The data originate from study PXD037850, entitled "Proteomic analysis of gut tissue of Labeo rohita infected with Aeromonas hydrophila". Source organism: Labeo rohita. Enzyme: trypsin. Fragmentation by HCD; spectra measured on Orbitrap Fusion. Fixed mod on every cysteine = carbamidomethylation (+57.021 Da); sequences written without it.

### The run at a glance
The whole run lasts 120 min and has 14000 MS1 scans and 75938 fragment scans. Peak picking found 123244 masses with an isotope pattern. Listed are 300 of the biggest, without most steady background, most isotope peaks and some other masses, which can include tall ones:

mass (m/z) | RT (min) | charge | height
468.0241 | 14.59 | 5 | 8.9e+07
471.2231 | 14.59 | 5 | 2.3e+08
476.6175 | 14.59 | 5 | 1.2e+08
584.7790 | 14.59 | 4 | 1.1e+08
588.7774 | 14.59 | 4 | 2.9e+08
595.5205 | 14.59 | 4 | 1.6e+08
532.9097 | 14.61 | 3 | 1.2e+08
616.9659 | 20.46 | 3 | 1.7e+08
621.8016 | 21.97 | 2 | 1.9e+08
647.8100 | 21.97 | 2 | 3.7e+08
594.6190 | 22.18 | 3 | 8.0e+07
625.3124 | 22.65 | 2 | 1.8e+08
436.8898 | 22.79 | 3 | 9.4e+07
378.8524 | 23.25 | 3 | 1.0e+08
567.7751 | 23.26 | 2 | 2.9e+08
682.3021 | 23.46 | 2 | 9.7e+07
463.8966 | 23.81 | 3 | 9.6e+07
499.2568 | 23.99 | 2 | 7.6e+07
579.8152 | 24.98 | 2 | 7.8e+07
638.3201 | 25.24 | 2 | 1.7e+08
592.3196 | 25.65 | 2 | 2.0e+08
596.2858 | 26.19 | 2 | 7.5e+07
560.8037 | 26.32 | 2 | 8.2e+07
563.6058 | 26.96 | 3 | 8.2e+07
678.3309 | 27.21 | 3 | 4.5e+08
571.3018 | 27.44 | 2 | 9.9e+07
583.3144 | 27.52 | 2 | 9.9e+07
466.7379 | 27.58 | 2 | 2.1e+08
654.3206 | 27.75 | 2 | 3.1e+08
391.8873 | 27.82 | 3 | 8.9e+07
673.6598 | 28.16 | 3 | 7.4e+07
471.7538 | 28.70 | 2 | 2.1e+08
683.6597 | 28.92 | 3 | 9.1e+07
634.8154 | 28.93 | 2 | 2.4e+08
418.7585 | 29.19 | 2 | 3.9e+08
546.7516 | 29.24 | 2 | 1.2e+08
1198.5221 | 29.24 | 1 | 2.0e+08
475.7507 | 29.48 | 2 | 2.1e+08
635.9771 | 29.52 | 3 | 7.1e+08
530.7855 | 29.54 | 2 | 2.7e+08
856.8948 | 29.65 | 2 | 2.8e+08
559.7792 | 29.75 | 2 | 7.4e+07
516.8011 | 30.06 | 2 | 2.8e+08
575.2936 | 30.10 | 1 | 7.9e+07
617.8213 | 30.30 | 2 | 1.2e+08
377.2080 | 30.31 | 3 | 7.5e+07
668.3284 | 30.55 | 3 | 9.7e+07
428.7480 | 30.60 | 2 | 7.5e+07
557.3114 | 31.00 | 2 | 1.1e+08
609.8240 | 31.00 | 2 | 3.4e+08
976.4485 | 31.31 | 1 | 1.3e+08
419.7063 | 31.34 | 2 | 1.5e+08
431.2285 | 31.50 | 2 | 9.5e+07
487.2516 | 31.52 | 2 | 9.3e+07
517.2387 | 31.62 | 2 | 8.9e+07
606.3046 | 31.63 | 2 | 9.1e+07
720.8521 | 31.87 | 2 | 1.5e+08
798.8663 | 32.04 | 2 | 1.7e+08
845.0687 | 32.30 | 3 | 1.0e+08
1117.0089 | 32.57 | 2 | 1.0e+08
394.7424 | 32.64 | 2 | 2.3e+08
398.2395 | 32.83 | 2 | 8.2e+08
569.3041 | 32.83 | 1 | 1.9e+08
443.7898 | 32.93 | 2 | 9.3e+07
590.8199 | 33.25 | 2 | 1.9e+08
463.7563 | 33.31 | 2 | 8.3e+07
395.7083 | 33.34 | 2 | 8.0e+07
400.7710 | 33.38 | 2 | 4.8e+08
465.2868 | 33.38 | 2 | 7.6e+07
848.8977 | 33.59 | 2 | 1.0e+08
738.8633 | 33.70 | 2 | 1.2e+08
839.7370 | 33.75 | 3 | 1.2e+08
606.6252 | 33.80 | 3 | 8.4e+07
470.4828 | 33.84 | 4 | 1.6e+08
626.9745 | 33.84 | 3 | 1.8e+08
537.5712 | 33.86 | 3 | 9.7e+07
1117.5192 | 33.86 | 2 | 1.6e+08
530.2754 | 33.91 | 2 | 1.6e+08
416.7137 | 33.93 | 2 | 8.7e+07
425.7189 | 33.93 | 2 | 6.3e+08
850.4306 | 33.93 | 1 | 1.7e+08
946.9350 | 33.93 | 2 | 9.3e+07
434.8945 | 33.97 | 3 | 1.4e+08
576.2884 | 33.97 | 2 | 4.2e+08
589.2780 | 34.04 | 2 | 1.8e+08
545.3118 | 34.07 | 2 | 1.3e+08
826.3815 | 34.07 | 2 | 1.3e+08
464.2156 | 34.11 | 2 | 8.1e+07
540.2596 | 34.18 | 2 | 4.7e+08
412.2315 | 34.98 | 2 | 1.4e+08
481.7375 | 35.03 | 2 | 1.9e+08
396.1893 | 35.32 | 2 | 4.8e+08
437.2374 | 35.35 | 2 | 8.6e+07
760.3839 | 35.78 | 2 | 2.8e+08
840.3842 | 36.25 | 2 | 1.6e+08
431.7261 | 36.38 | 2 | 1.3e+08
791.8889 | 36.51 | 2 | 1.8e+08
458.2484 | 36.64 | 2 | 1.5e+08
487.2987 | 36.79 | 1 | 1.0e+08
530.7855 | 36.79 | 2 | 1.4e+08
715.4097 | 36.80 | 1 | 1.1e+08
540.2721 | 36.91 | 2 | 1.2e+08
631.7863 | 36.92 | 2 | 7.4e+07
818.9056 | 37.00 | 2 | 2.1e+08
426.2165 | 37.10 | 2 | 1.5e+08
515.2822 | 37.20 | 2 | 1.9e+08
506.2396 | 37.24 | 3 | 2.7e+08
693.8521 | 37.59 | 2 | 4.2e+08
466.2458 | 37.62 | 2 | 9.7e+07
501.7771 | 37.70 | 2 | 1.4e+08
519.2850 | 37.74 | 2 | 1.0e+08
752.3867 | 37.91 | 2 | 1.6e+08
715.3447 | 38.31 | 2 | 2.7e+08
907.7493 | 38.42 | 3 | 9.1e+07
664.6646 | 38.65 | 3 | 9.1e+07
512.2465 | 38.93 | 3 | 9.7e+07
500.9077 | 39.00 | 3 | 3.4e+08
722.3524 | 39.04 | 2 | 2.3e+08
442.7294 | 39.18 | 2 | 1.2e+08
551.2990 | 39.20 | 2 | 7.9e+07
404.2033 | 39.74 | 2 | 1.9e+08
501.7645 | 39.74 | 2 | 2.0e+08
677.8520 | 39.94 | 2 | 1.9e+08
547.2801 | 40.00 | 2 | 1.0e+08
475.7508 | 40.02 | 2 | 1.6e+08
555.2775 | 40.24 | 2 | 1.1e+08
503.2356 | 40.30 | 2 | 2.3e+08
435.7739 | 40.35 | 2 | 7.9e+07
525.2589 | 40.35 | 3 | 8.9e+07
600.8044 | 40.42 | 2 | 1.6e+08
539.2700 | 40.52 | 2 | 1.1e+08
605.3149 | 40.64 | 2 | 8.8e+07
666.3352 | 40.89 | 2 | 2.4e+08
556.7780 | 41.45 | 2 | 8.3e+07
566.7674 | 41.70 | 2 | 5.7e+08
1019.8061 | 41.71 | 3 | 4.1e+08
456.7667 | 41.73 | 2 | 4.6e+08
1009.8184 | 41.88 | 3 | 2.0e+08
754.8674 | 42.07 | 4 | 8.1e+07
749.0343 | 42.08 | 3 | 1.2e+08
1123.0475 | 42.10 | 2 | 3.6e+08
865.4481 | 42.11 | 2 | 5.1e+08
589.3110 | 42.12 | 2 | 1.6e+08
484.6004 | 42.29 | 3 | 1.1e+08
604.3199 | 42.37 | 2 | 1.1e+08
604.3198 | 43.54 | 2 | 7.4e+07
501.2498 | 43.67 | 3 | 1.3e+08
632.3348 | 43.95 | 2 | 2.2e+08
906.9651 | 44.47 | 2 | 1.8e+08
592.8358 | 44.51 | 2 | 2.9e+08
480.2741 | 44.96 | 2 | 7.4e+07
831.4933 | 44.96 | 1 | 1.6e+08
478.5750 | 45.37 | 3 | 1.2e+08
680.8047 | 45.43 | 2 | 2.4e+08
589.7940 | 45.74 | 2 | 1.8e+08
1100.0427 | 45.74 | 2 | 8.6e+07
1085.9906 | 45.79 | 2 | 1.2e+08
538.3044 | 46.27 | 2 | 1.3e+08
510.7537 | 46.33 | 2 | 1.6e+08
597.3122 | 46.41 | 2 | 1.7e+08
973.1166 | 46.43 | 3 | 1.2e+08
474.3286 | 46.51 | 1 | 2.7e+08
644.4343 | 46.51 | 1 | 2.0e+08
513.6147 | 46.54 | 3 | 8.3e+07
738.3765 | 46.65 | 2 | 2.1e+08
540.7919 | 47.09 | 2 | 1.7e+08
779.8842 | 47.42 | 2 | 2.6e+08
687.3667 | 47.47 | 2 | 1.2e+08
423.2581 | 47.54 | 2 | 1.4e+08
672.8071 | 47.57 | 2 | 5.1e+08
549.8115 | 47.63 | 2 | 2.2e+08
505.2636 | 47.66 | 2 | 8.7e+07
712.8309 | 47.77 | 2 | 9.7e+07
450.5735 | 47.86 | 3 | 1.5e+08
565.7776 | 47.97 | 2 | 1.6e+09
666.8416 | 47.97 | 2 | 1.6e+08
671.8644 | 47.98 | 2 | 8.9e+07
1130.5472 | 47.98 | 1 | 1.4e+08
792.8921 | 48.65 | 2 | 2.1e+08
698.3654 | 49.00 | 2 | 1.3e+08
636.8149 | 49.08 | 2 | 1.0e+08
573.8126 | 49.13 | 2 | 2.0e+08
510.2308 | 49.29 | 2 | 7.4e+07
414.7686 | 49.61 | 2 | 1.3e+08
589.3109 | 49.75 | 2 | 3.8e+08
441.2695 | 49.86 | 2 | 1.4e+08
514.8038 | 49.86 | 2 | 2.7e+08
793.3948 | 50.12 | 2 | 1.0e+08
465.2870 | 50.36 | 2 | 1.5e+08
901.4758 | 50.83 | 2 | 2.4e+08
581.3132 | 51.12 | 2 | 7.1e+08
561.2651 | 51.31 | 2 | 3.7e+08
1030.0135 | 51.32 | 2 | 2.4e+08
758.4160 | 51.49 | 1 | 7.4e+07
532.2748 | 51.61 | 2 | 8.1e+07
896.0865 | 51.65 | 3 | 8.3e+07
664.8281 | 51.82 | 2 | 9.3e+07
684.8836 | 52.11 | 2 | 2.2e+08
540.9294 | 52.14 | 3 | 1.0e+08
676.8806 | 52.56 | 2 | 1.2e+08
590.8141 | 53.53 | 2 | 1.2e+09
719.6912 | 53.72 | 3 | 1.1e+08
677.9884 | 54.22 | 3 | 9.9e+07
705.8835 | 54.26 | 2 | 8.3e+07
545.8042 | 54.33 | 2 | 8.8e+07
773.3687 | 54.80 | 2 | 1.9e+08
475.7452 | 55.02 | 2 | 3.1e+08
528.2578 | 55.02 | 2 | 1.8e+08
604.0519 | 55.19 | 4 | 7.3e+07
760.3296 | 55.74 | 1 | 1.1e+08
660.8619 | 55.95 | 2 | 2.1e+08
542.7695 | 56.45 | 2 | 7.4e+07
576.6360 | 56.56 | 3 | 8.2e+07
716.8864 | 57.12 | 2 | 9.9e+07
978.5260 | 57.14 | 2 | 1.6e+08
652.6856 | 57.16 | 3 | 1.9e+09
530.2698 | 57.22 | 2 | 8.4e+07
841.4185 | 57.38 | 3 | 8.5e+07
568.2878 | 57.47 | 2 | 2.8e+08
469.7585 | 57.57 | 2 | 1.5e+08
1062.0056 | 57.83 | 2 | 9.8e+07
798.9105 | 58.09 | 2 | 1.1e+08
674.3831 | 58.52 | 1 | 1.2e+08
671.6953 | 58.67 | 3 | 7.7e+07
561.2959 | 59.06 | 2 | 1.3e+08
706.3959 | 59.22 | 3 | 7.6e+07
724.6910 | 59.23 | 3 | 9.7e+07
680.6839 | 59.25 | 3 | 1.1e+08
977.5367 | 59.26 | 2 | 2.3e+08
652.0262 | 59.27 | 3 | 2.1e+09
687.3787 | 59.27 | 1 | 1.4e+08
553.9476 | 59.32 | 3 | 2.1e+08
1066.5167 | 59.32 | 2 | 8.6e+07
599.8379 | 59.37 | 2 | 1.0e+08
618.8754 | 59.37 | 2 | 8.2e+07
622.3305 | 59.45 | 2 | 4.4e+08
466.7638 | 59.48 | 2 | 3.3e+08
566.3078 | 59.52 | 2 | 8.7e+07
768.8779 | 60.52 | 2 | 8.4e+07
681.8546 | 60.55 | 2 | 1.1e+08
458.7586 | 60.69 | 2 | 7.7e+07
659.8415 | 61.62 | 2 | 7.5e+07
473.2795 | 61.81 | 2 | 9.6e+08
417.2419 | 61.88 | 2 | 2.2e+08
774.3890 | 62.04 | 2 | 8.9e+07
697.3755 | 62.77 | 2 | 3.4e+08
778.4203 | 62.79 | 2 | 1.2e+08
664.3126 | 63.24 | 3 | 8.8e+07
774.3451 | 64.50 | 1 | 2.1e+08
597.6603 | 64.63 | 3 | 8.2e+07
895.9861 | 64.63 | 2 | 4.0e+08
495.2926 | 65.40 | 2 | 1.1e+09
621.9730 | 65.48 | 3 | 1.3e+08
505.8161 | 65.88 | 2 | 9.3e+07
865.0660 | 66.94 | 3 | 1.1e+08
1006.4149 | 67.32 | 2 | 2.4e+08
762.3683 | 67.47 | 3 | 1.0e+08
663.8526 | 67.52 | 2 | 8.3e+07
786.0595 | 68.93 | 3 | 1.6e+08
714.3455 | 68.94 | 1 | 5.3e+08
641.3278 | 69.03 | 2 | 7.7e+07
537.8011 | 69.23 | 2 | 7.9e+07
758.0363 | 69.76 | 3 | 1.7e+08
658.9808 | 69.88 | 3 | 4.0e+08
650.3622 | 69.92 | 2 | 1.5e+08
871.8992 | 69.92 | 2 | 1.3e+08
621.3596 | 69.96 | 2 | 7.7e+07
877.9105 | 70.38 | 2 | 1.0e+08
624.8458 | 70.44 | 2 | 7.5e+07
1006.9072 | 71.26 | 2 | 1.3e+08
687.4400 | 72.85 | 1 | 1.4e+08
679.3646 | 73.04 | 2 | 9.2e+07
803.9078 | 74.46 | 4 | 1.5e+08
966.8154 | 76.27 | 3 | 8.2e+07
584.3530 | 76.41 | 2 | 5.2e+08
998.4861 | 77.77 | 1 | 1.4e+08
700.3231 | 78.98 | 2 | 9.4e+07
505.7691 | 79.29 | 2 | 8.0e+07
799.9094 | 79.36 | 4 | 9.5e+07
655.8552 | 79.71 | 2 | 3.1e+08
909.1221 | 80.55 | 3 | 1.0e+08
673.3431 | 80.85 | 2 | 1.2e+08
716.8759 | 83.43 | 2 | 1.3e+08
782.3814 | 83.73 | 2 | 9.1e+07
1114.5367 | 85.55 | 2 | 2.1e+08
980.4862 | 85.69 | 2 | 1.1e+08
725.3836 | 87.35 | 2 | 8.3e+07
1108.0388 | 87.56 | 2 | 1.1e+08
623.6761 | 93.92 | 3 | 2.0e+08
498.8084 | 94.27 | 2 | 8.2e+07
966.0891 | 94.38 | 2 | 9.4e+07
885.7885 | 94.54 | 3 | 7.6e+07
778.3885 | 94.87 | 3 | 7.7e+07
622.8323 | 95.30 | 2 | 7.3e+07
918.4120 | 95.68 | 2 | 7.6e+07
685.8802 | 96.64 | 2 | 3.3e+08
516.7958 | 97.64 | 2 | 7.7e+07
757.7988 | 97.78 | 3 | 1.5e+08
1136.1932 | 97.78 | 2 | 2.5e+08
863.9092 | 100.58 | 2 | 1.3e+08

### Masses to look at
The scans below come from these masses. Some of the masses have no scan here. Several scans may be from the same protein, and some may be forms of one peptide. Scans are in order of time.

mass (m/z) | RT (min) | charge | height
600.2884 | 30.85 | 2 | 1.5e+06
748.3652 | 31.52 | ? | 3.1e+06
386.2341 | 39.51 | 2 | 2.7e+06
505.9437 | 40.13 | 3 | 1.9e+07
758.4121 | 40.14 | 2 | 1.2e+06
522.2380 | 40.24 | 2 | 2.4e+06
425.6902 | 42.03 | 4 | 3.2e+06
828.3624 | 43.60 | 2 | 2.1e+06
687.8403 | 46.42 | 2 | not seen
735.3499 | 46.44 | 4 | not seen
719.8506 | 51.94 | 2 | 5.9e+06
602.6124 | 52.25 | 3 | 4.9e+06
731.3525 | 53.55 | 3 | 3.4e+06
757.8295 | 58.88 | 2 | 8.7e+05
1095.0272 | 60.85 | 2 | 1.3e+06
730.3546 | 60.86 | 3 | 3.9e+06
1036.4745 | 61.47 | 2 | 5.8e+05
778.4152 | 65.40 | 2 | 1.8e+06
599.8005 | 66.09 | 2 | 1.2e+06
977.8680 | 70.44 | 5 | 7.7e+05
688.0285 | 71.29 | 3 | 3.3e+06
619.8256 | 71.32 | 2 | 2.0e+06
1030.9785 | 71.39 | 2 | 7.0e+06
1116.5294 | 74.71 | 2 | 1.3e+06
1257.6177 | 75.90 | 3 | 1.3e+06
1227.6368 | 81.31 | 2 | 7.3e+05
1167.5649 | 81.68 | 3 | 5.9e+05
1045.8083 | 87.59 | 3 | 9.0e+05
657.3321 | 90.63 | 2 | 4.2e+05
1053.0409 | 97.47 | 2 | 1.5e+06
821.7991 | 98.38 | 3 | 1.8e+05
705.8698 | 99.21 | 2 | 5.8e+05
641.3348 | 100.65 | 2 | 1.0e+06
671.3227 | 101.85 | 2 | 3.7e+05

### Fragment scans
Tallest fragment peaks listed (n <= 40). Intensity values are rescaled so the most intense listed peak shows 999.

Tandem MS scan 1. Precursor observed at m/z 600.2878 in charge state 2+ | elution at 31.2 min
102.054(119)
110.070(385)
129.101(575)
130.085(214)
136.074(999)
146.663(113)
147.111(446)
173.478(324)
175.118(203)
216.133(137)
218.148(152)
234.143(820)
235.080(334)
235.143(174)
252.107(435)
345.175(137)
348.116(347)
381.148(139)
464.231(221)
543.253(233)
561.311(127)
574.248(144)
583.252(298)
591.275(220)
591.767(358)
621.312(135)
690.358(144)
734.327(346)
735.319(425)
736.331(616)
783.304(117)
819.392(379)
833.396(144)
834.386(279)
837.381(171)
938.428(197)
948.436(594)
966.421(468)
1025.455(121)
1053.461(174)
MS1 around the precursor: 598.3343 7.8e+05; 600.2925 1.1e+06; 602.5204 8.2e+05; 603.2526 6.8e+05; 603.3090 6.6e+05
Peak annotations: y1 (147.111), y2 (234.143), y4 (464.231), b5 (621.312), b6 (736.331), b7 (837.381), b8 (966.421), b9 (1053.461), y1-H2O (129.101), y1-NH3 (130.085), y2-H2O (216.133), y3-H2O (345.175), y9-H2O (1025.455), a8 (938.428), parent-H2O^2 (591.275), parent-NH3^2 (591.767), Imm-E (102.054), Imm-Y (136.074)
Rank 1: RFPGYDTESK
P(correct): 99%
Not ruled out: n/a
From: 60S ribosomal protein L5 (H4Q32_012117, A0ABQ8ML30)
Likely co-fragmented peptide: NHEEELAAMR, 2+, precursor 600.28. Ions: y1 (175.118), b2 (252.107), b3 (381.148), y5 (561.311), y6 (690.358), y7 (819.392), y8 (948.436)

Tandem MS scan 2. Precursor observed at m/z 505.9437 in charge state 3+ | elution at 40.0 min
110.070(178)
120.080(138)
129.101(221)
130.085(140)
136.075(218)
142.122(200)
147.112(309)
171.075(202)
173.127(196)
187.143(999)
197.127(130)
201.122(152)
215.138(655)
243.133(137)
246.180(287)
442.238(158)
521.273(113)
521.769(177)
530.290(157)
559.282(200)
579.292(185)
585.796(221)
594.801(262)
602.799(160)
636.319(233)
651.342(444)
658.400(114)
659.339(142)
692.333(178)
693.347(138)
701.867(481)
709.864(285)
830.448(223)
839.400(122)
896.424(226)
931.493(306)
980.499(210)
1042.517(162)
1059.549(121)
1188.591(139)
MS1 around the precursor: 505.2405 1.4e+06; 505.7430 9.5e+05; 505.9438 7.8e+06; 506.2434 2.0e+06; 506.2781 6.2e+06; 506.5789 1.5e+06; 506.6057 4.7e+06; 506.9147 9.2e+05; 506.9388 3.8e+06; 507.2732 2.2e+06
Peak annotations: y1 (147.112), y2 (246.180), y5 (658.400), y7 (830.448), y8 (931.493), y9 (1059.549), y10 (1188.591), y10^2 (594.801), y11^2 (651.342), y12^2 (701.867), b2 (215.138), y1-H2O (129.101), y1-NH3 (130.085), y9-NH3 (1042.517), y9-H2O^2 (521.273), y9-NH3^2 (521.769), y10-H2O^2 (585.796), y12-NH3^2 (693.347), b2-H2O (197.127), a2 (187.143), int(LE) (243.133), Imm-H (110.070), Imm-F (120.080)
Rank 1: ITLEQTGDKFHVK
P(correct): 99%
Not ruled out: n/a
From: Fatty acid-binding protein, intestinal (ROHU_029662, A0A498LJ11)

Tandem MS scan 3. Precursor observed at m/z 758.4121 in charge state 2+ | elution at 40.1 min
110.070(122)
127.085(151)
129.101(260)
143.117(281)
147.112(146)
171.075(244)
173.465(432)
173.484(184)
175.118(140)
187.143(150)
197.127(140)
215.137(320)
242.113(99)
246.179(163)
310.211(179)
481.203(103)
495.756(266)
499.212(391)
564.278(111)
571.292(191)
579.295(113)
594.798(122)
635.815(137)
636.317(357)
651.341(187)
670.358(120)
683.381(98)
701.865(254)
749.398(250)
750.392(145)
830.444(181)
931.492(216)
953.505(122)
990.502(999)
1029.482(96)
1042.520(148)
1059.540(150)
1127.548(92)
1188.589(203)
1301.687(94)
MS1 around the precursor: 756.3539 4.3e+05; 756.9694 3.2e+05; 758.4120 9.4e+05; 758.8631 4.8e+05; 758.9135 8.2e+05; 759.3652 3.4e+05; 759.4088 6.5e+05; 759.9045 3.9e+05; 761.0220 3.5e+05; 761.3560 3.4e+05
The same neutral mass as scan 2, at another charge and at about the same time. Shared peaks include scan 2's y2, y7, y8, y9, y10, y10^2, y11^2 and y12^2.
Peak annotations: y1 (147.112), y2 (246.179), y7 (830.444), y8 (931.492), y9 (1059.540), y10 (1188.589), y10^2 (594.798), y11^2 (651.341), y12^2 (701.865), b2 (215.137), b11^2 (635.815), y1-H2O (129.101), y9-NH3 (1042.520), b2-H2O (197.127), b3-H2O (310.211), a2 (187.143), parent-H2O^2 (749.398), Imm-H (110.070)
Rank 1: ITLEQTGDKFHVK
P(correct): 99%
Not ruled out: n/a
From: Fatty acid-binding protein, intestinal (ROHU_029662, A0A498LJ11)

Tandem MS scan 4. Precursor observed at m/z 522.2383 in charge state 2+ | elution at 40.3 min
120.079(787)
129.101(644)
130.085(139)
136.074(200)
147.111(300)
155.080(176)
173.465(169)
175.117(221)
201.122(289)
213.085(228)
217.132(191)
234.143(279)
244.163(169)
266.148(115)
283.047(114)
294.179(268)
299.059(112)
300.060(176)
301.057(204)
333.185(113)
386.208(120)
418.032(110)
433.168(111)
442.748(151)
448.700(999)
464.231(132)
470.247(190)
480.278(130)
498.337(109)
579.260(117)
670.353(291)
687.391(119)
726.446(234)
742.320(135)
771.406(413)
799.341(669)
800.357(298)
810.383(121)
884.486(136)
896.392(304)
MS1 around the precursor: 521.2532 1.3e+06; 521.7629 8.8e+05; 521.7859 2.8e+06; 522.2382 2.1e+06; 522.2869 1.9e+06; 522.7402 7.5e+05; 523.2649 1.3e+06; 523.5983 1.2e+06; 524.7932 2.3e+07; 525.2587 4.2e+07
Against scan 1, the neutral mass is about 156.10 Da lighter. Shared peaks include scan 1's y1, y2 and y4.
Peak annotations: y1 (147.111), y2 (234.143), y4 (464.231), y5 (579.260), y6 (742.320), y7 (799.341), y8 (896.392), y8^2 (448.700), y1-H2O (129.101), y1-NH3 (130.085), a2 (217.132), int(PG) (155.080), int(PGYD) (433.168), Imm-F (120.079), Imm-Y (136.074)
Rank 1: FPGYDTESK
P(correct): 99%
Not ruled out: n/a
From: 60S ribosomal protein L5 (H4Q32_012117, A0ABQ8ML30)

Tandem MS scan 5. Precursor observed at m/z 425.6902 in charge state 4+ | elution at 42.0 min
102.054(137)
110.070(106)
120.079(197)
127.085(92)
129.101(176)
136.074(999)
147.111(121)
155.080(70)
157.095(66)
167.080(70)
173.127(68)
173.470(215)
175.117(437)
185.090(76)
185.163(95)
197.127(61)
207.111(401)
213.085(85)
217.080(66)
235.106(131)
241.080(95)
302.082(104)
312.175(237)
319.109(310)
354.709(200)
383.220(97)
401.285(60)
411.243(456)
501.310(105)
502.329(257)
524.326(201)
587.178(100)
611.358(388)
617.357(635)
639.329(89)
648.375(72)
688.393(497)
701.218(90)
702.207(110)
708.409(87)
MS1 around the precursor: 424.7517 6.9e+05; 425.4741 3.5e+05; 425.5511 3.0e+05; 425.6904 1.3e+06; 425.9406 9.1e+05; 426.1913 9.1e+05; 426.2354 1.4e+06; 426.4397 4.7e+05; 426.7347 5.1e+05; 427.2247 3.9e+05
Peak annotations: -
Rank 1: no peptide assigned

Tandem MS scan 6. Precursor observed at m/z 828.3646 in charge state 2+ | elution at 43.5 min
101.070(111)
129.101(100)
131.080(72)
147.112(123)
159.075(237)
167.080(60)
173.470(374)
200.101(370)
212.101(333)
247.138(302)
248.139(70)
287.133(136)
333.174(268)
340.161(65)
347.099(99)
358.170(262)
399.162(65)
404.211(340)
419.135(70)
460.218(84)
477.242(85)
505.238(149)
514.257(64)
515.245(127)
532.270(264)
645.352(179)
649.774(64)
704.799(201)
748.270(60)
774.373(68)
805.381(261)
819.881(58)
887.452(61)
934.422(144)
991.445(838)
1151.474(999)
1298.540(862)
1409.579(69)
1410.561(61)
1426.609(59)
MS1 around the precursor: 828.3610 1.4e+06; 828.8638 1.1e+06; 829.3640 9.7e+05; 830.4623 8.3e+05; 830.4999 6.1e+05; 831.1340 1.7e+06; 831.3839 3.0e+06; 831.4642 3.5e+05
Peak annotations: y1 (147.112), y3 (333.174), y4 (404.211), y5 (532.270), y6 (645.352), y7 (805.381), y8 (934.422), y9 (991.445), y10 (1151.474), y11 (1298.540), y11^2 (649.774), y12 (1426.609), b2 (159.075), b4 (358.170), b5 (505.238), y1-H2O (129.101), y5-H2O (514.257), y5-NH3 (515.245), y12-NH3 (1409.579), y12-H2O^2 (704.799), b3-H2O (212.101), b4-H2O (340.161), a2 (131.080), a5 (477.242), int(AQ) (200.101), int(SAQ) (287.133), int(CGE) (347.099), Imm-Q (101.070)
Rank 1: ASAQFCGECIQAGEK
P(correct): 75%
Not ruled out: n/a

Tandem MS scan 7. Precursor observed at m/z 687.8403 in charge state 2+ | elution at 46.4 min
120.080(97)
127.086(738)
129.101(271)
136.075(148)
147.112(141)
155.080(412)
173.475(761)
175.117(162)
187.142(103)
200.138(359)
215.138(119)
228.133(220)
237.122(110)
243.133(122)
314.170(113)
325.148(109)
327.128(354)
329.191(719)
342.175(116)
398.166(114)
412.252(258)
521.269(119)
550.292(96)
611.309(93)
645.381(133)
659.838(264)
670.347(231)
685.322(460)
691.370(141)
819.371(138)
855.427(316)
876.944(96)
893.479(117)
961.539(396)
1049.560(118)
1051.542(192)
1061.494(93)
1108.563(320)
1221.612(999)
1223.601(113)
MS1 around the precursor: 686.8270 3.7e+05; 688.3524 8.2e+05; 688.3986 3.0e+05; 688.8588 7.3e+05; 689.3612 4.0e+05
Peak annotations: y1 (175.117), y6 (819.371), y8 (1061.494), b2 (243.133), b3 (314.170), b6 (670.347), a2 (215.138)
Rank 1: LEALENQCEIR
P(correct): 90%
Not ruled out: n/a
From: Coiled-coil and C2 domain-containing protein 1A (H4Q32_004723, A0ABQ8MZ23)

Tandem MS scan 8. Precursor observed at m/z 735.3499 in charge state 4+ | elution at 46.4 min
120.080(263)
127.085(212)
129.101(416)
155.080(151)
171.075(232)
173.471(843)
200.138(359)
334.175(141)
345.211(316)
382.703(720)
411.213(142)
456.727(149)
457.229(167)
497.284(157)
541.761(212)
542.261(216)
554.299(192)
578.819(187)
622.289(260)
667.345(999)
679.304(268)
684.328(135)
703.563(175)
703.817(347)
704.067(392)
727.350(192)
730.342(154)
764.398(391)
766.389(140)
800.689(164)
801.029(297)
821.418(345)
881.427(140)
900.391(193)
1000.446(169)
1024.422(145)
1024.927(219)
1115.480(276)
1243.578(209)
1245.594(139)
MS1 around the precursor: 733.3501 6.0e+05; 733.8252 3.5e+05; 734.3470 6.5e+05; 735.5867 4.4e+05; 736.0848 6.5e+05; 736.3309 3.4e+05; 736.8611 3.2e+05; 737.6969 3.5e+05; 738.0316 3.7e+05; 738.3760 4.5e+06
Peak annotations: -
Rank 1: unassigned

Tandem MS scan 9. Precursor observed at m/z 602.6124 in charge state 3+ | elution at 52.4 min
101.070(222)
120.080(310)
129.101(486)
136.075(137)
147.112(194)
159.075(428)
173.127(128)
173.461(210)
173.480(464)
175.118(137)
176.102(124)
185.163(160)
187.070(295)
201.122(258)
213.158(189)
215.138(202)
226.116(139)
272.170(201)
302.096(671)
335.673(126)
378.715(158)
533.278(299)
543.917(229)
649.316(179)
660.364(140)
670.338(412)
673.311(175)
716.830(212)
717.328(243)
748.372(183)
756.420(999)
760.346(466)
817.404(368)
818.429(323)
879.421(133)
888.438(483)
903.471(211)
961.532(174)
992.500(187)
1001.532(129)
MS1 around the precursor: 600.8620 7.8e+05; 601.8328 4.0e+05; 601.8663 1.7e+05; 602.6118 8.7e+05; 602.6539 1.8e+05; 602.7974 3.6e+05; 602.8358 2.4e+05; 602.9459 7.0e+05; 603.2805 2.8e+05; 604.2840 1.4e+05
Peak annotations: y1 (175.118), y2 (272.170), y4 (533.278), y5 (670.338), y5^2 (335.673), y6 (817.404), y7 (888.438), y8 (1001.532), y11^2 (673.311), y12^2 (716.830), y13^2 (760.346), b2 (159.075), Imm-Q (101.070), Imm-F (120.080), y12^2 M+1 (717.328)
Rank 1: TGQSSNDDIAFHFNPR
P(correct): 99%
Not ruled out: n/a
From: Galectin-4 (H4Q32_014152, A0ABQ8LTT7)

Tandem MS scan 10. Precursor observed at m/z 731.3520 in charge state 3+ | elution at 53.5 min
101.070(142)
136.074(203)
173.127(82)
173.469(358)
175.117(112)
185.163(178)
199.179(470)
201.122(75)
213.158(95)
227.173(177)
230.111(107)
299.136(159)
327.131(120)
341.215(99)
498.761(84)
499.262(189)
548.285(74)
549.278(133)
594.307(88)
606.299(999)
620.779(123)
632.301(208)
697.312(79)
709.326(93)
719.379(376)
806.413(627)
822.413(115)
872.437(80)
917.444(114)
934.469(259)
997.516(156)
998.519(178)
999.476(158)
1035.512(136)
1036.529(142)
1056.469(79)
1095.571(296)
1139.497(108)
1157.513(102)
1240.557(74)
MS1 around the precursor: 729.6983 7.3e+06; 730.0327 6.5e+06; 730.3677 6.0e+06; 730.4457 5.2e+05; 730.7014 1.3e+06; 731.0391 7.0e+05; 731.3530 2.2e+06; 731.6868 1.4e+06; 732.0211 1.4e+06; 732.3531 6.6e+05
Peak annotations: y1 (175.117), y4 (549.278), y5 (606.299), y6 (719.379), y7 (806.413), y8 (934.469), y9 (1035.512), b2 (227.173), b9 (1056.469), b10 (1157.513), y8-NH3 (917.444), b10-H2O (1139.497), b11-H2O (1240.557), b11-H2O^2 (620.779), a2 (199.179), int(SL-CO) (173.127), int(SL) (201.122), int(TQ) (230.111), Imm-Q (101.070), Imm-Y (136.074)
Rank 1: LIYDHQNDGTTQSLGTCLR
P(correct): 99%
Not ruled out: n/a
From: ERGIC-53 (ROHU_029345, A0A498LJT3)

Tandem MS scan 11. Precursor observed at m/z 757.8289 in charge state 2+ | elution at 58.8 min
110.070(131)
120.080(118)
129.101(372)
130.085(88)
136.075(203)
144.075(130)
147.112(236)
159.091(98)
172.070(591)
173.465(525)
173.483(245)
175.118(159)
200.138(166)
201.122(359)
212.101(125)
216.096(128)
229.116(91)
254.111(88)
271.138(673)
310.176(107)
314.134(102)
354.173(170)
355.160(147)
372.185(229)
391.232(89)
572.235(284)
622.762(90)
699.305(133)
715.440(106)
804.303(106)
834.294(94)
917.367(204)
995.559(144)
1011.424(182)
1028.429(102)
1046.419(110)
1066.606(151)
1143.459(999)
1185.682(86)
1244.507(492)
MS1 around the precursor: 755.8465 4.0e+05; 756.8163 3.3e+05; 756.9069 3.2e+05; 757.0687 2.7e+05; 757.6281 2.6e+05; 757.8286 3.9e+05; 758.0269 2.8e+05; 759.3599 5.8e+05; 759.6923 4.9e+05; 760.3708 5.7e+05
Peak annotations: y1 (147.112), y2 (310.176), y7 (917.367), y9 (1143.459), y9^2 (572.235), y10 (1244.507), y10^2 (622.762), b2 (172.070), b3 (271.138), b4 (372.185), y1-H2O (129.101), y1-NH3 (130.085), b3-NH3 (254.111), b4-H2O (354.173), b4-NH3 (355.160), a2 (144.075), int(VT) (201.122), int(PES) (314.134), Imm-Y (136.075)
Rank 1: NGVTPESMEEMYK
P(correct): 99%
Not ruled out: n/a
From: 60S ribosomal protein L5 (H4Q32_012117, A0ABQ8ML30)

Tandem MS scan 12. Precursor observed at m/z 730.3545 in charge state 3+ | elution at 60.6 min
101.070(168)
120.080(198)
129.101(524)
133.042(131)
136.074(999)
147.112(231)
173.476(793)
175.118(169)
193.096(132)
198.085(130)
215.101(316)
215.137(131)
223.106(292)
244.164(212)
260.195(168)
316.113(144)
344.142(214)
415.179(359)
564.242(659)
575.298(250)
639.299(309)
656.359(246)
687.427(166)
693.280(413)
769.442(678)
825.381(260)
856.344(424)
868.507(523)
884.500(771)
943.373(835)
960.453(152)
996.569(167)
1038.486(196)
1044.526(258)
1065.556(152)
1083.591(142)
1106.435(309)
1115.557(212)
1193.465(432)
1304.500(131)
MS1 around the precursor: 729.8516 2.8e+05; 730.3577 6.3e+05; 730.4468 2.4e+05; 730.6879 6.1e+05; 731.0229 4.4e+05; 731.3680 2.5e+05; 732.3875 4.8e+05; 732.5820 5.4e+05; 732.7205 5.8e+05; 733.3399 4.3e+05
Peak annotations: y1 (147.112), y5 (564.242), y6 (693.280), y7 (856.344), y8 (943.373), y9 (1106.435), y10 (1193.465), b6 (656.359), b7 (769.442), b8 (868.507), b9 (996.569), b10 (1083.591), y1-H2O (129.101), y11-NH3 (1304.500), int(IGDE) (415.179), Imm-Q (101.070), Imm-C(cam) (133.042), Imm-Y (136.074)
Rank 1: KIIGDELVQSYSYEGCEAK
P(correct): 99%
Not ruled out: n/a
From: Fatty acid-binding protein, intestinal (ROHU_029662, A0A498LJ11)

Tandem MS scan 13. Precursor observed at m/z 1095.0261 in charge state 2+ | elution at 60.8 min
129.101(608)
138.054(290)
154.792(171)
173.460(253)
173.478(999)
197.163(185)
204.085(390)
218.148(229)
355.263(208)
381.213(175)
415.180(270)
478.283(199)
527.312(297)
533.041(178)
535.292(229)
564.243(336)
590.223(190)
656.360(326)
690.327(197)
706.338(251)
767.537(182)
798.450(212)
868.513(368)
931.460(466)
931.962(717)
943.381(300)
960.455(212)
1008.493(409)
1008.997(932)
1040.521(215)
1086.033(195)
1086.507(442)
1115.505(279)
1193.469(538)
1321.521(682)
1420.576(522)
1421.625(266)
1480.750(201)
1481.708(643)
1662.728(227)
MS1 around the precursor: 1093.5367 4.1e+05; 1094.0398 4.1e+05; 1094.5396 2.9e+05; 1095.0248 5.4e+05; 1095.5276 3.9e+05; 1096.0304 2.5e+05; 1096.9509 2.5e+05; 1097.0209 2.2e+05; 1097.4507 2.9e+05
Same neutral mass as scan 12, at another charge and at about the same time. The peaks in common include that scan's b6, b8, y5, y8 and y10.
Peak annotations: y2 (218.148), y5 (564.243), y8 (943.381), y10 (1193.469), y11 (1321.521), y14 (1662.728), b5 (527.312), b6 (656.360), b8 (868.513), y1-H2O (129.101), parent-NH3^2 (1086.507), int(IGDE) (415.180)
Rank 1: KIIGDELVQSYSYEGCEAK
P(correct): 90%
Not ruled out: n/a
From: Fatty acid-binding protein, intestinal (ROHU_029662, A0A498LJ11)

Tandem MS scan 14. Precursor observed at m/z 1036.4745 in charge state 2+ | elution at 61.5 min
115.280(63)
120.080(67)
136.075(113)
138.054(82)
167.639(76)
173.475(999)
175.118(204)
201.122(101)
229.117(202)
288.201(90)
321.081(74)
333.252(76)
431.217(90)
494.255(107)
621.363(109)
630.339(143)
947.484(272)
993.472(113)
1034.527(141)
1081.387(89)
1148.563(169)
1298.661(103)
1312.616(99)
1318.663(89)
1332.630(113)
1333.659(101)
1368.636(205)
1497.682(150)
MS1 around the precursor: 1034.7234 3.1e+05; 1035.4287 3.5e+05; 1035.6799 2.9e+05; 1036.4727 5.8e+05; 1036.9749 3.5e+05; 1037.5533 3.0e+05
Peak annotations: y1 (175.118), y2 (288.201), y5 (621.363), y8 (947.484), y9 (1034.527), y10 (1148.563), y12 (1368.636), y13 (1497.682), b2 (229.117), a2 (201.122), Imm-Y (136.075)
Rank 1: VEVSCEGYNSPNDAYVLR
P(correct): 99%
Not ruled out: n/a
From: Store-operated calcium entry-associated regulatory factor-like isoform X1 (ROHU_012886, A0A498L943)

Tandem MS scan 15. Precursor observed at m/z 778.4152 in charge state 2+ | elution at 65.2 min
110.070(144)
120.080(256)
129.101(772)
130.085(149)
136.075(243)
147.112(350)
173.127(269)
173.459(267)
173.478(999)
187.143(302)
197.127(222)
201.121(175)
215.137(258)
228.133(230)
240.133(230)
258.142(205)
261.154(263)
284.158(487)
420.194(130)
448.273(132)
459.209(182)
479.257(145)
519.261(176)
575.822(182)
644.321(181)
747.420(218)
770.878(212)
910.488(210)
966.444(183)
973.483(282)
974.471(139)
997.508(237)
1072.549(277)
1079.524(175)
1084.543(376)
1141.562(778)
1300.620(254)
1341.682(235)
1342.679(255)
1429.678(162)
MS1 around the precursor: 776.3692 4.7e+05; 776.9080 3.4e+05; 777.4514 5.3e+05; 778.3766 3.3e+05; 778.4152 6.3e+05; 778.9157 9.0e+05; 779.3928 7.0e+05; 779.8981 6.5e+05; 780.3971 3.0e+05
Peak annotations: y1 (147.112), y4 (448.273), y7 (747.420), y8 (910.488), y9 (997.508), y10 (1084.543), y11 (1141.562), y13 (1341.682), b2 (215.137), y1-H2O (129.101), y1-NH3 (130.085), b2-H2O (197.127), b3-H2O (284.158), a2 (187.143), int(SLG-H2O) (240.133), int(SLG) (258.142), Imm-Y (136.075), y13 M+1 (1342.679)
Rank 1: ITSLGSSYGELSTLK
P(correct): 99%
Not ruled out: n/a
From: Galectin-4 (H4Q32_014152, A0ABQ8LTT7)

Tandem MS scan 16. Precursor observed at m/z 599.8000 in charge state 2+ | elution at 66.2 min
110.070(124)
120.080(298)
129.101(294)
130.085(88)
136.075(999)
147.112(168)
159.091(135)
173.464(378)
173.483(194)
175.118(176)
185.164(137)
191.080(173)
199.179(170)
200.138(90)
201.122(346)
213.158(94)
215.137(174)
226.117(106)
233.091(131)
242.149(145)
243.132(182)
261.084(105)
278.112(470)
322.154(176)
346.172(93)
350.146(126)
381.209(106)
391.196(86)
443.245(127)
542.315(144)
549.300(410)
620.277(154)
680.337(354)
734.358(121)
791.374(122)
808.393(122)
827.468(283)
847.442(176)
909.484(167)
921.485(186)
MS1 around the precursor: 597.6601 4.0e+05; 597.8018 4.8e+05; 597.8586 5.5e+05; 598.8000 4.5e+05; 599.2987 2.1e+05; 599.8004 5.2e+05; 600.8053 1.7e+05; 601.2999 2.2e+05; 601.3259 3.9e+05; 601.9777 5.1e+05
Peak annotations: y1 (147.112), y3 (381.209), y5 (549.300), y6 (680.337), y7 (808.393), y8 (921.485), b2 (278.112), b3 (391.196), y1-H2O (129.101), y1-NH3 (130.085), y7-NH3 (791.374), b2-NH3 (261.084), int(IQ) (242.149), Imm-F (120.080), Imm-Y (136.075)
Rank 1: YNIQMPAFSK
P(correct): 99%
Not ruled out: n/a
From: Ras GTPase-activating-like protein IQGAP1 (H4Q32_001272, A0ABQ8MKP3)

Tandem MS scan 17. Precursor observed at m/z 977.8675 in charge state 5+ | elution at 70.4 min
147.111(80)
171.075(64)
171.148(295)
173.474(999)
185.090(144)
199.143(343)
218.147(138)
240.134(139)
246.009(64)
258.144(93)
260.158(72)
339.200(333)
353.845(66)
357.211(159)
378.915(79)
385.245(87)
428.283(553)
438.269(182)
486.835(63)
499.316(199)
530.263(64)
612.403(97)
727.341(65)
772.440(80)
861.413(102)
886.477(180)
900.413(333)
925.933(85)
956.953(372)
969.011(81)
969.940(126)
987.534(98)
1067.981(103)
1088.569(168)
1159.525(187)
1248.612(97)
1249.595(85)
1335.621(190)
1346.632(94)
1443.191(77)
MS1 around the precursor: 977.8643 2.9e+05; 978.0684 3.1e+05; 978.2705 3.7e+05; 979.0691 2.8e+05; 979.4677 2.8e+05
Peak annotations: -
Rank 1: unassigned

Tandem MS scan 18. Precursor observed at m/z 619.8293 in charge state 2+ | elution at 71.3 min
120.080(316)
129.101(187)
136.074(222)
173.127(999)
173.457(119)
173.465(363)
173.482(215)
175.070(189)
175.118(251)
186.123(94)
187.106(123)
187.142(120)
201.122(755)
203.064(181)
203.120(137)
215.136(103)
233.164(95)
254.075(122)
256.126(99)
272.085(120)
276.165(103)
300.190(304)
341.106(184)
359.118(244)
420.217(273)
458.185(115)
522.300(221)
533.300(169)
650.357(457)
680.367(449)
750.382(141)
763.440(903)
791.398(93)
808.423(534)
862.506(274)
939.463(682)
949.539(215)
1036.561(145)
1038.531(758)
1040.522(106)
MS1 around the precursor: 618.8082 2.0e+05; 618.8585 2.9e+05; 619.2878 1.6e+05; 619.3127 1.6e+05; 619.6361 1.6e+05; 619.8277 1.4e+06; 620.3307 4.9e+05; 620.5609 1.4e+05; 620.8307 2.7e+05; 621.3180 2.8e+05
Peak annotations: y1 (175.118), y4 (420.217), y5 (533.300), y6 (680.367), y7 (808.423), y8 (939.463), y9 (1038.531), b2 (201.122), b3 (300.190), y7-NH3 (791.398), a2 (173.127), int(SS) (175.070), Imm-F (120.080)
Rank 1: TVVMQFLSSAR
P(correct): 99%
Not ruled out: n/a
From: Toll-like receptor 13 (ROHU_030855, A0A498LYP1)
Likely co-fragmented peptide: DSSSVIQFVTR, 2+, precursor 619.82. Ions: b2 (203.064), y2 (276.165), y4 (522.300), y5 (650.357), y6 (763.440), y7 (862.506), y8 (949.539)

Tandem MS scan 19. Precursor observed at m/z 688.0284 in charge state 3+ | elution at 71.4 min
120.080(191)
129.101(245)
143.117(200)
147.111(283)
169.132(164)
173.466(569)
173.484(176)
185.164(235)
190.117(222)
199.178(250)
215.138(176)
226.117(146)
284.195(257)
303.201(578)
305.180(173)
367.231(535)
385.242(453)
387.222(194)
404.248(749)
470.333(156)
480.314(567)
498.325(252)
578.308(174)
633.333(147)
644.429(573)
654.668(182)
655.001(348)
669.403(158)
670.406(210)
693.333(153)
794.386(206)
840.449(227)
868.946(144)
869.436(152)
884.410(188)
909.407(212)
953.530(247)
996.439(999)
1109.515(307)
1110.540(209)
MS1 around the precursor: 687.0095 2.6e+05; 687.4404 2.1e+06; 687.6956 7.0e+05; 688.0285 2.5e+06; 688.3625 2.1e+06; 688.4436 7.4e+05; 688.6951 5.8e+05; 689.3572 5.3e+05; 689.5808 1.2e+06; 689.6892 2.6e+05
Peak annotations: y1 (147.111), y4 (404.248), y6 (578.308), y7 (693.333), y8 (794.386), y9 (909.407), y10 (996.439), y11 (1109.515), b8 (840.449), b9 (953.530), y1-H2O (129.101), y4-NH3 (387.222), a2 (185.164)
Rank 1: LVQSQLGNILSDTDSSSAVK
P(correct): 99%
Not ruled out: n/a
From: Toll-like receptor 13 (ROHU_030855, A0A498LYP1)

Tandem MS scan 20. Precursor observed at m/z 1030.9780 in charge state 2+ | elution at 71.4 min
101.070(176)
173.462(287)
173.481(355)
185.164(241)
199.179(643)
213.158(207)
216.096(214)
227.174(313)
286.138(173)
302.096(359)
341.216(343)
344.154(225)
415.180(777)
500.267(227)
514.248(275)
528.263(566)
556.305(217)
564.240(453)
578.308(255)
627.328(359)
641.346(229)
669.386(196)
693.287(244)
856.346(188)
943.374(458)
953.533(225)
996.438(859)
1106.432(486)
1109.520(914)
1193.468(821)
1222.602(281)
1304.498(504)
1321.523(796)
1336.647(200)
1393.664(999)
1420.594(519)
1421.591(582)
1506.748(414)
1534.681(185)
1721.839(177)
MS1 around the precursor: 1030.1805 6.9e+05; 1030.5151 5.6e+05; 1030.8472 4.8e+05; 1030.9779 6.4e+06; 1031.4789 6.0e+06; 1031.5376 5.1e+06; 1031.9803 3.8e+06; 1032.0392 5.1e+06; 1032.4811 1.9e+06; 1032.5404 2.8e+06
Against scan 13, this peptide measures about 128.10 Da lighter. The peaks in common include that scan's y5, y8, y10 and y11. Shifted by that mass: scan 13's b6 to 528.263 (b5 here).
Peak annotations: y5 (564.240), y6 (693.287), y7 (856.346), y8 (943.374), y9 (1106.432), y10 (1193.468), y11 (1321.523), y12 (1420.594), b2 (227.174), b5 (528.263), b6 (641.346), y11-NH3 (1304.498), a2 (199.179), a5 (500.267), int(IGD) (286.138), int(GDE) (302.096), int(LVQ) (341.216), int(IGDE) (415.180), Imm-Q (101.070), y12 M+1 (1421.591)
Rank 1: IIGDELVQSYSYEGCEAK
P(correct): 99%
Not ruled out: n/a
From: Fatty acid-binding protein, intestinal (ROHU_029662, A0A498LJ11)

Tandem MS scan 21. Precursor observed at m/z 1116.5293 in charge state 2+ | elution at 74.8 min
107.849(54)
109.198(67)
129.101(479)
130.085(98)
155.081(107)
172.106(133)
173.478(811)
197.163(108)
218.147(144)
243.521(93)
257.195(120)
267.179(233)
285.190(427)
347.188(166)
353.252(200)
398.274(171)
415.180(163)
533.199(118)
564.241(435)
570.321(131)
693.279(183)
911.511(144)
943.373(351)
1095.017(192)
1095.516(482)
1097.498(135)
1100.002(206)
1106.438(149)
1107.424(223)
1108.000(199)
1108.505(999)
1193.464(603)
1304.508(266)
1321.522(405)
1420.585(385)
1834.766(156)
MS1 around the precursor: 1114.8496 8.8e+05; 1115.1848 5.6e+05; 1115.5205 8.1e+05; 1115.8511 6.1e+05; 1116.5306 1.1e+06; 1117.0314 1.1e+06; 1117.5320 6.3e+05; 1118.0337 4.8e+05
Relative to scan 12, this peptide measures about 43.00 Da heavier. The peaks in common include that scan's y5, y6, y8, y9 and y10. Shifted by that mass: that scan's b8 to 911.511.
Peak annotations: y2 (218.147), y3 (347.188), y5 (564.241), y6 (693.279), y8 (943.373), y9 (1106.438), y10 (1193.464), y11 (1321.522), y12 (1420.585), y16 (1834.766), b1 (172.106), b2 (285.190), b3 (398.274), b5 (570.321), b8 (911.511), y1-H2O (129.101), y1-NH3 (130.085), y11-NH3 (1304.508), b2-H2O (267.179), a2 (257.195), parent-NH3^2 (1108.000), int(IGDE) (415.180)
Rank 1: [+43.0058]-KIIGDELVQSYSYEGCEAK
P(correct): 90%
Not ruled out: n/a
From: Fatty acid-binding protein, intestinal (ROHU_029662, A0A498LJ11)

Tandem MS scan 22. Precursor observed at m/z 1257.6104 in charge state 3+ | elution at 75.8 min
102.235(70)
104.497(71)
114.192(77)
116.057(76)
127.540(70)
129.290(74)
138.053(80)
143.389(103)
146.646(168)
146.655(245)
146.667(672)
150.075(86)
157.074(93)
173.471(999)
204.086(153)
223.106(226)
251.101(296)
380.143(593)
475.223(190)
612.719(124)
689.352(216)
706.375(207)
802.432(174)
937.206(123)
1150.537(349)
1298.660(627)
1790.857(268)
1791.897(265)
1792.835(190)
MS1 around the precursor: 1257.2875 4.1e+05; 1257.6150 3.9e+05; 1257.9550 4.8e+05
Peak annotations: -
Rank 1: no peptide assigned

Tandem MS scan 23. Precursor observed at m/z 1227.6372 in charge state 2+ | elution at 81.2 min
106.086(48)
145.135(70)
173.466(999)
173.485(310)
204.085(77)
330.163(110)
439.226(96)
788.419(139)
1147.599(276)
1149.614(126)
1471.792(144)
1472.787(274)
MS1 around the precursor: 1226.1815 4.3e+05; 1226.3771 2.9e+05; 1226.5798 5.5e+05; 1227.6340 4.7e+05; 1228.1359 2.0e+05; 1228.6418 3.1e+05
Peak annotations: y8 (788.419), y11 (1147.599), y14 (1471.792), b3 (330.163)
Rank 1: SEISQPVQNPNLPYVGEISGGLR
P(correct): 60%
Not ruled out: n/a
From: Galectin-4 (H4Q32_014152, A0ABQ8LTT7), if the peptide is right

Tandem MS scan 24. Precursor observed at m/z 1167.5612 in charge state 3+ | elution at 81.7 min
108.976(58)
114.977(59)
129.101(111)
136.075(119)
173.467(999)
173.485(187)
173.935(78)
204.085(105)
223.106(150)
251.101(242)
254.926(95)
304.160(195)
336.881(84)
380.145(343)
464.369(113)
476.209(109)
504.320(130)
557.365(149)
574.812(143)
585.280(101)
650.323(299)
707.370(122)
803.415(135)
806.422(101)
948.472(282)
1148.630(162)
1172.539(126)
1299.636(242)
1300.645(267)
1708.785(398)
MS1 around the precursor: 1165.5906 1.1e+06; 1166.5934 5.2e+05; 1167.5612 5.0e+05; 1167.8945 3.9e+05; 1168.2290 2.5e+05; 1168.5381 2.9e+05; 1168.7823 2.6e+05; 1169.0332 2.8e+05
Peak annotations: -
Rank 1: unassigned

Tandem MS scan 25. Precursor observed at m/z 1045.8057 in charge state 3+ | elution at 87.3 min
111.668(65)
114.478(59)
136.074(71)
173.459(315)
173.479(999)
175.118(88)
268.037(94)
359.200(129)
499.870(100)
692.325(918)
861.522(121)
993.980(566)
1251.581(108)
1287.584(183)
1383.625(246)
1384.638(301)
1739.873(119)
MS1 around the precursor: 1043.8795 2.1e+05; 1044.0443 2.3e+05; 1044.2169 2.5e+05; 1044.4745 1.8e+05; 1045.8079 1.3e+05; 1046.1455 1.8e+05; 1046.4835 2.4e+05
Peak annotations: -
Rank 1: no reliable match

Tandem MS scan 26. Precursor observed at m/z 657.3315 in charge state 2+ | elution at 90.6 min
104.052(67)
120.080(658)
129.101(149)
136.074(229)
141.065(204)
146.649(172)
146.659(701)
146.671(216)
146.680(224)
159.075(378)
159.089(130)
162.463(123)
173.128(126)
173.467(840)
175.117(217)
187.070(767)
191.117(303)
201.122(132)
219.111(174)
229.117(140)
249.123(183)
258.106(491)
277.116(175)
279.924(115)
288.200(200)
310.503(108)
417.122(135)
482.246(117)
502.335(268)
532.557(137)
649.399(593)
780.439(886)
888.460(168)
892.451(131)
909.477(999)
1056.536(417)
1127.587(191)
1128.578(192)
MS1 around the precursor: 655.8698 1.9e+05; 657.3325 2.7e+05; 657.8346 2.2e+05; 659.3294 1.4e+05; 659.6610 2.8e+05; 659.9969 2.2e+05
Peak annotations: y1 (175.117), y2 (288.200), y4 (502.335), y5 (649.399), y6 (780.439), y7 (909.477), y8 (1056.536), y9 (1127.587), b2 (187.070), b3 (258.106), y7-NH3 (892.451), a2 (159.075), int(AF-CO) (191.117), int(AF) (219.111), int(FT) (249.123), int(FE) (277.116), Imm-M (104.052), Imm-F (120.080)
Rank 1: GEAFEMFTLIR
P(correct): 99%
Not ruled out: n/a
From: Galectin-4 (H4Q32_014152, A0ABQ8LTT7)

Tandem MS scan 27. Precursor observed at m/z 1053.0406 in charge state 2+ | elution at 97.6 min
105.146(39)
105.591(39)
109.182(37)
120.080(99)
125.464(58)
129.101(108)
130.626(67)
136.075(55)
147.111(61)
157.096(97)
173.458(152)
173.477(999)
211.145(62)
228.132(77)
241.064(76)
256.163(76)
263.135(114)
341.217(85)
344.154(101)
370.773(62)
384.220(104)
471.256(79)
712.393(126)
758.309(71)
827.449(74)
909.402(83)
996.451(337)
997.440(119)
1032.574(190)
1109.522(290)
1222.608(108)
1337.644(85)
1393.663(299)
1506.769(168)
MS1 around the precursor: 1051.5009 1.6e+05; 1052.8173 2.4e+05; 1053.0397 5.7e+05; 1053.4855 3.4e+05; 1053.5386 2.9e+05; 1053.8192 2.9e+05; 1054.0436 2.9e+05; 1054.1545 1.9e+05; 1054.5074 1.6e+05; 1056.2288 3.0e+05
Compared with scan 19, the neutral mass is about 43.00 Da heavier. Shared peaks include that scan's y1, y9, y10 and y11.
Peak annotations: y1 (147.111), y9 (909.402), y10 (996.451), y11 (1109.522), y12 (1222.608), y14 (1393.663), y15 (1506.769), b1 (157.096), b2 (256.163), b3 (384.220), b4 (471.256), b6 (712.393), a1 (129.101), int(VQ) (228.132), int(NIL) (341.217), int(QSQ) (344.154)
Rank 1: [+43.0058]-LVQSQLGNILSDTDSSSAVK
P(correct): 85%
Not ruled out: n/a
From: Toll-like receptor 13 (ROHU_030855, A0A498LYP1)

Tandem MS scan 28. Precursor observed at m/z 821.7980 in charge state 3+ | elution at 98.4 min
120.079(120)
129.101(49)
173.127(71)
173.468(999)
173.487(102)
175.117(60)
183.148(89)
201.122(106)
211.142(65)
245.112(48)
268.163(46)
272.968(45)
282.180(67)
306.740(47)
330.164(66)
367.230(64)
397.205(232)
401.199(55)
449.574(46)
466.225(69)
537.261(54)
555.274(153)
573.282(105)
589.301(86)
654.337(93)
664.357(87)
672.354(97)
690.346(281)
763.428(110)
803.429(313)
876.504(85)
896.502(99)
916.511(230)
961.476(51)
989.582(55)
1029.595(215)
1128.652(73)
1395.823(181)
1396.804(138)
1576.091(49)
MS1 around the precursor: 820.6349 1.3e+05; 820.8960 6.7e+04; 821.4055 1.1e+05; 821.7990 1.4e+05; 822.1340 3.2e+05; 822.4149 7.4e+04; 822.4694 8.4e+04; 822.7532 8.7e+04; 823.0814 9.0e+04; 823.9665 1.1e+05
Peak annotations: y1 (175.117), y5 (589.301), y6 (690.346), y7 (803.429), y8 (916.511), y9 (1029.595), y10 (1128.652), y13 (1395.823), b2 (201.122), b3 (330.164), b4 (401.199), b6 (573.282), b7 (672.354), b6-H2O (555.274), b7-H2O (654.337), a2 (173.127), int(PL-CO) (183.148), int(PL) (211.142), int(AVP) (268.163), int(PLA) (282.180), int(PGLV) (367.230), int(PLAD) (397.205)
Rank 1: SLEATAVPLADPGLVILITNSNVR
P(correct): 99%
Not ruled out: n/a
From: Galactokinase (ROHU_030917, A0A498LR24)

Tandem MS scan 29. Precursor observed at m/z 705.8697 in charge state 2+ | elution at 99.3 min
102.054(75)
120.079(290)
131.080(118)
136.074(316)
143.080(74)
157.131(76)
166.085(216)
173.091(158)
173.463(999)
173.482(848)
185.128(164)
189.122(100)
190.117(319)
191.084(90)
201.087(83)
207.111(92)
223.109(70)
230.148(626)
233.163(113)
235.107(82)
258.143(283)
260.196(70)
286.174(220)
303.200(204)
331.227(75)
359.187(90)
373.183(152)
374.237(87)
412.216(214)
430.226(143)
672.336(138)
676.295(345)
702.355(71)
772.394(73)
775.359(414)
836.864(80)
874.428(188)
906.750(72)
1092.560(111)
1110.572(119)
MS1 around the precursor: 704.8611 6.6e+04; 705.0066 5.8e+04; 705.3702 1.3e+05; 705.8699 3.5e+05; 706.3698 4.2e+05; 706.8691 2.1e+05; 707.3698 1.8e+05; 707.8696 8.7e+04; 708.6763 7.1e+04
Peak annotations: -
Rank 1: no peptide assigned

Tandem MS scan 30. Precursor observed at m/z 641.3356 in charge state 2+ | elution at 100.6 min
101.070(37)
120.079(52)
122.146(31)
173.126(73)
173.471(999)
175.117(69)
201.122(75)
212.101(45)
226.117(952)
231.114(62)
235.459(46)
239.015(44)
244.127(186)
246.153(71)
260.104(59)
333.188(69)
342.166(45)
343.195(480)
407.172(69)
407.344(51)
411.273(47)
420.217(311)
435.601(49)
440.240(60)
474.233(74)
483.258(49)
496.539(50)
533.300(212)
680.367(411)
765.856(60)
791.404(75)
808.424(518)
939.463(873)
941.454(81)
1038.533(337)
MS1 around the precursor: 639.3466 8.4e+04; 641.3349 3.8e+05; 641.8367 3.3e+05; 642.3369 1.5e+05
Relative to scan 18, the neutral mass is about 43.01 Da heavier. Recurring here: scan 18's y1, y4, y5, y6, y7, y8 and y9. Shifted by that mass: that scan's b2 to 244.127, b3 to 343.195.
Peak annotations: y1 (175.117), y2 (246.153), y3 (333.188), y4 (420.217), y5 (533.300), y6 (680.367), y7 (808.424), y8 (939.463), y9 (1038.533), b2 (244.127), b3 (343.195), b4 (474.233), y7-NH3 (791.404), b2-H2O (226.117), int(LS-CO) (173.126), int(LS) (201.122), int(VM) (231.114), int(MQ) (260.104), int(MQF) (407.172), Imm-Q (101.070), Imm-F (120.079)
Rank 1: [+43.0058]-TVVMQFLSSAR
P(correct): 90%
Not ruled out: n/a
From: Toll-like receptor 13 (ROHU_030855, A0A498LYP1)

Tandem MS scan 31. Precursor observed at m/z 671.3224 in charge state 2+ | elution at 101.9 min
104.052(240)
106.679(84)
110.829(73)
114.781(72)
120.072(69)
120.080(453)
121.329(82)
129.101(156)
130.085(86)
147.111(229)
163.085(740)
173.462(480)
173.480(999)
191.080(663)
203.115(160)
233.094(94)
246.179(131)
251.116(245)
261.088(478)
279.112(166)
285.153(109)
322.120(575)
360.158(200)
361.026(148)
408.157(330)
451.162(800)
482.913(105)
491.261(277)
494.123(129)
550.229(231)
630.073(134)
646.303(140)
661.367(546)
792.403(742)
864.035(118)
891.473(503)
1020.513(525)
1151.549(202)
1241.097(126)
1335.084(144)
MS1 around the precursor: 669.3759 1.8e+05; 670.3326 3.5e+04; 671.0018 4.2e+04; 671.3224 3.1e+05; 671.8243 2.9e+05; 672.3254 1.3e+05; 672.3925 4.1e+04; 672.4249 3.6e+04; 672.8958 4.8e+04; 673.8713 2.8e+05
Peak annotations: y1 (147.111), y2 (246.179), y4 (491.261), y6 (661.367), y7 (792.403), y8 (891.473), y9 (1020.513), y10 (1151.549), b1 (191.080), b2 (322.120), b3 (451.162), b4 (550.229), y1-H2O (129.101), y1-NH3 (130.085), a1 (163.085), int(ME-CO) (233.094), int(ME) (261.088), int(GIN) (285.153), int(MEV) (360.158), Imm-M (104.052), Imm-F (120.080)
Rank 1: [+43.0058]-FMEVMGINMVK
P(correct): 90%
Not ruled out: n/a
From: Fatty acid-binding protein, intestinal (ROHU_029662, A0A498LJ11)

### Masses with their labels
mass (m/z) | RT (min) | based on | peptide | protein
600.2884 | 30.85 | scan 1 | RFPGYDTESK | 60S ribosomal protein L5 (A0ABQ8ML30)
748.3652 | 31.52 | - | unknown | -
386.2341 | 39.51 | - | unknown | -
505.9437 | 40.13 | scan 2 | ITLEQTGDKFHVK | Fatty acid-binding protein, intestinal (A0A498LJ11)
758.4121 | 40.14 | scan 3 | ITLEQTGDKFHVK | Fatty acid-binding protein, intestinal (A0A498LJ11)
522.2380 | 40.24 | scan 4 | FPGYDTESK | 60S ribosomal protein L5 (A0ABQ8ML30)
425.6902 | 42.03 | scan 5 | unknown | -
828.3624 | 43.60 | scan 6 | ASAQFCGECIQAGEK (uncertain) | -
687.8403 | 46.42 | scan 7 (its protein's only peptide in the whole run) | LEALENQCEIR | Coiled-coil and C2 domain-containing protein 1A (A0ABQ8MZ23) (rests on one peptide)
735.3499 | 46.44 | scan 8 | unknown | -
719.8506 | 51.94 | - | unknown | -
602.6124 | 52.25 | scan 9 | TGQSSNDDIAFHFNPR | Galectin-4 (A0ABQ8LTT7)
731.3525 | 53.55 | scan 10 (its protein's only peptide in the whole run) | LIYDHQNDGTTQSLGTCLR | ERGIC-53 (A0A498LJT3) (rests on one peptide)
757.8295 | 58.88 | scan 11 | NGVTPESMEEMYK | 60S ribosomal protein L5 (A0ABQ8ML30)
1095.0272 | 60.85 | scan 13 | KIIGDELVQSYSYEGCEAK | Fatty acid-binding protein, intestinal (A0A498LJ11)
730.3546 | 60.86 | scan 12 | KIIGDELVQSYSYEGCEAK | Fatty acid-binding protein, intestinal (A0A498LJ11)
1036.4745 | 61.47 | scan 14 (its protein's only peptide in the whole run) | VEVSCEGYNSPNDAYVLR | Store-operated calcium entry-associated regulatory factor-like isoform X1 (A0A498L943) (rests on one peptide)
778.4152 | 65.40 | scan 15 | ITSLGSSYGELSTLK | Galectin-4 (A0ABQ8LTT7)
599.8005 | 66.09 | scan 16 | YNIQMPAFSK | Ras GTPase-activating-like protein IQGAP1 (A0ABQ8MKP3)
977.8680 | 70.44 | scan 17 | unknown | -
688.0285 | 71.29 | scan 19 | LVQSQLGNILSDTDSSSAVK | Toll-like receptor 13 (A0A498LYP1)
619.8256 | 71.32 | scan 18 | TVVMQFLSSAR | Toll-like receptor 13 (A0A498LYP1)
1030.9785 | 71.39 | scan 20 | IIGDELVQSYSYEGCEAK | Fatty acid-binding protein, intestinal (A0A498LJ11)
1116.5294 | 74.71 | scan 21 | [+43.0058]-KIIGDELVQSYSYEGCEAK | Fatty acid-binding protein, intestinal (A0A498LJ11)
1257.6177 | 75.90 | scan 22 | unknown | -
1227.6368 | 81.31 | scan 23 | SEISQPVQNPNLPYVGEISGGLR (uncertain) | Galectin-4 (A0ABQ8LTT7), if the peptide is right
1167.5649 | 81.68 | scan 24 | unknown | -
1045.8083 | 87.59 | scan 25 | unknown | -
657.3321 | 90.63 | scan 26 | GEAFEMFTLIR | Galectin-4 (A0ABQ8LTT7)
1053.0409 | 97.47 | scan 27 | [+43.0058]-LVQSQLGNILSDTDSSSAVK | Toll-like receptor 13 (A0A498LYP1)
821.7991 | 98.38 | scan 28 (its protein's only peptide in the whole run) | SLEATAVPLADPGLVILITNSNVR | Galactokinase (A0A498LR24) (rests on one peptide)
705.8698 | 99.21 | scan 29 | unknown | -
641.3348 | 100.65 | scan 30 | [+43.0058]-TVVMQFLSSAR | Toll-like receptor 13 (A0A498LYP1)
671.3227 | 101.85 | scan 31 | [+43.0058]-FMEVMGINMVK | Fatty acid-binding protein, intestinal (A0A498LJ11)

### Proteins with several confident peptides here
- Scans 1, 4 and 11: 3 peptides of 60S ribosomal protein L5 (H4Q32_012117, A0ABQ8ML30). These scans cover residues 179-188 and 229-241 of its 296 residues.
- Scans 2, 3, 12, 13, 20, 21 and 31: 4 peptides of Fatty acid-binding protein, intestinal (ROHU_029662, A0A498LJ11). These scans cover residues 1187-1197, 1208-1220 and 1277-1295 of its 1301 residues.
- Scans 9, 15 and 26: 3 peptides of Galectin-4 (H4Q32_014152, A0ABQ8LTT7). These scans cover residues 190-205, 234-244 and 302-316 of its 2028 residues. Scan 23 may belong here too.
- Scans 18, 19, 27 and 30: 2 peptides of Toll-like receptor 13 (ROHU_030855, A0A498LYP1). These scans cover residues 567-577 and 590-609 of its 652 residues.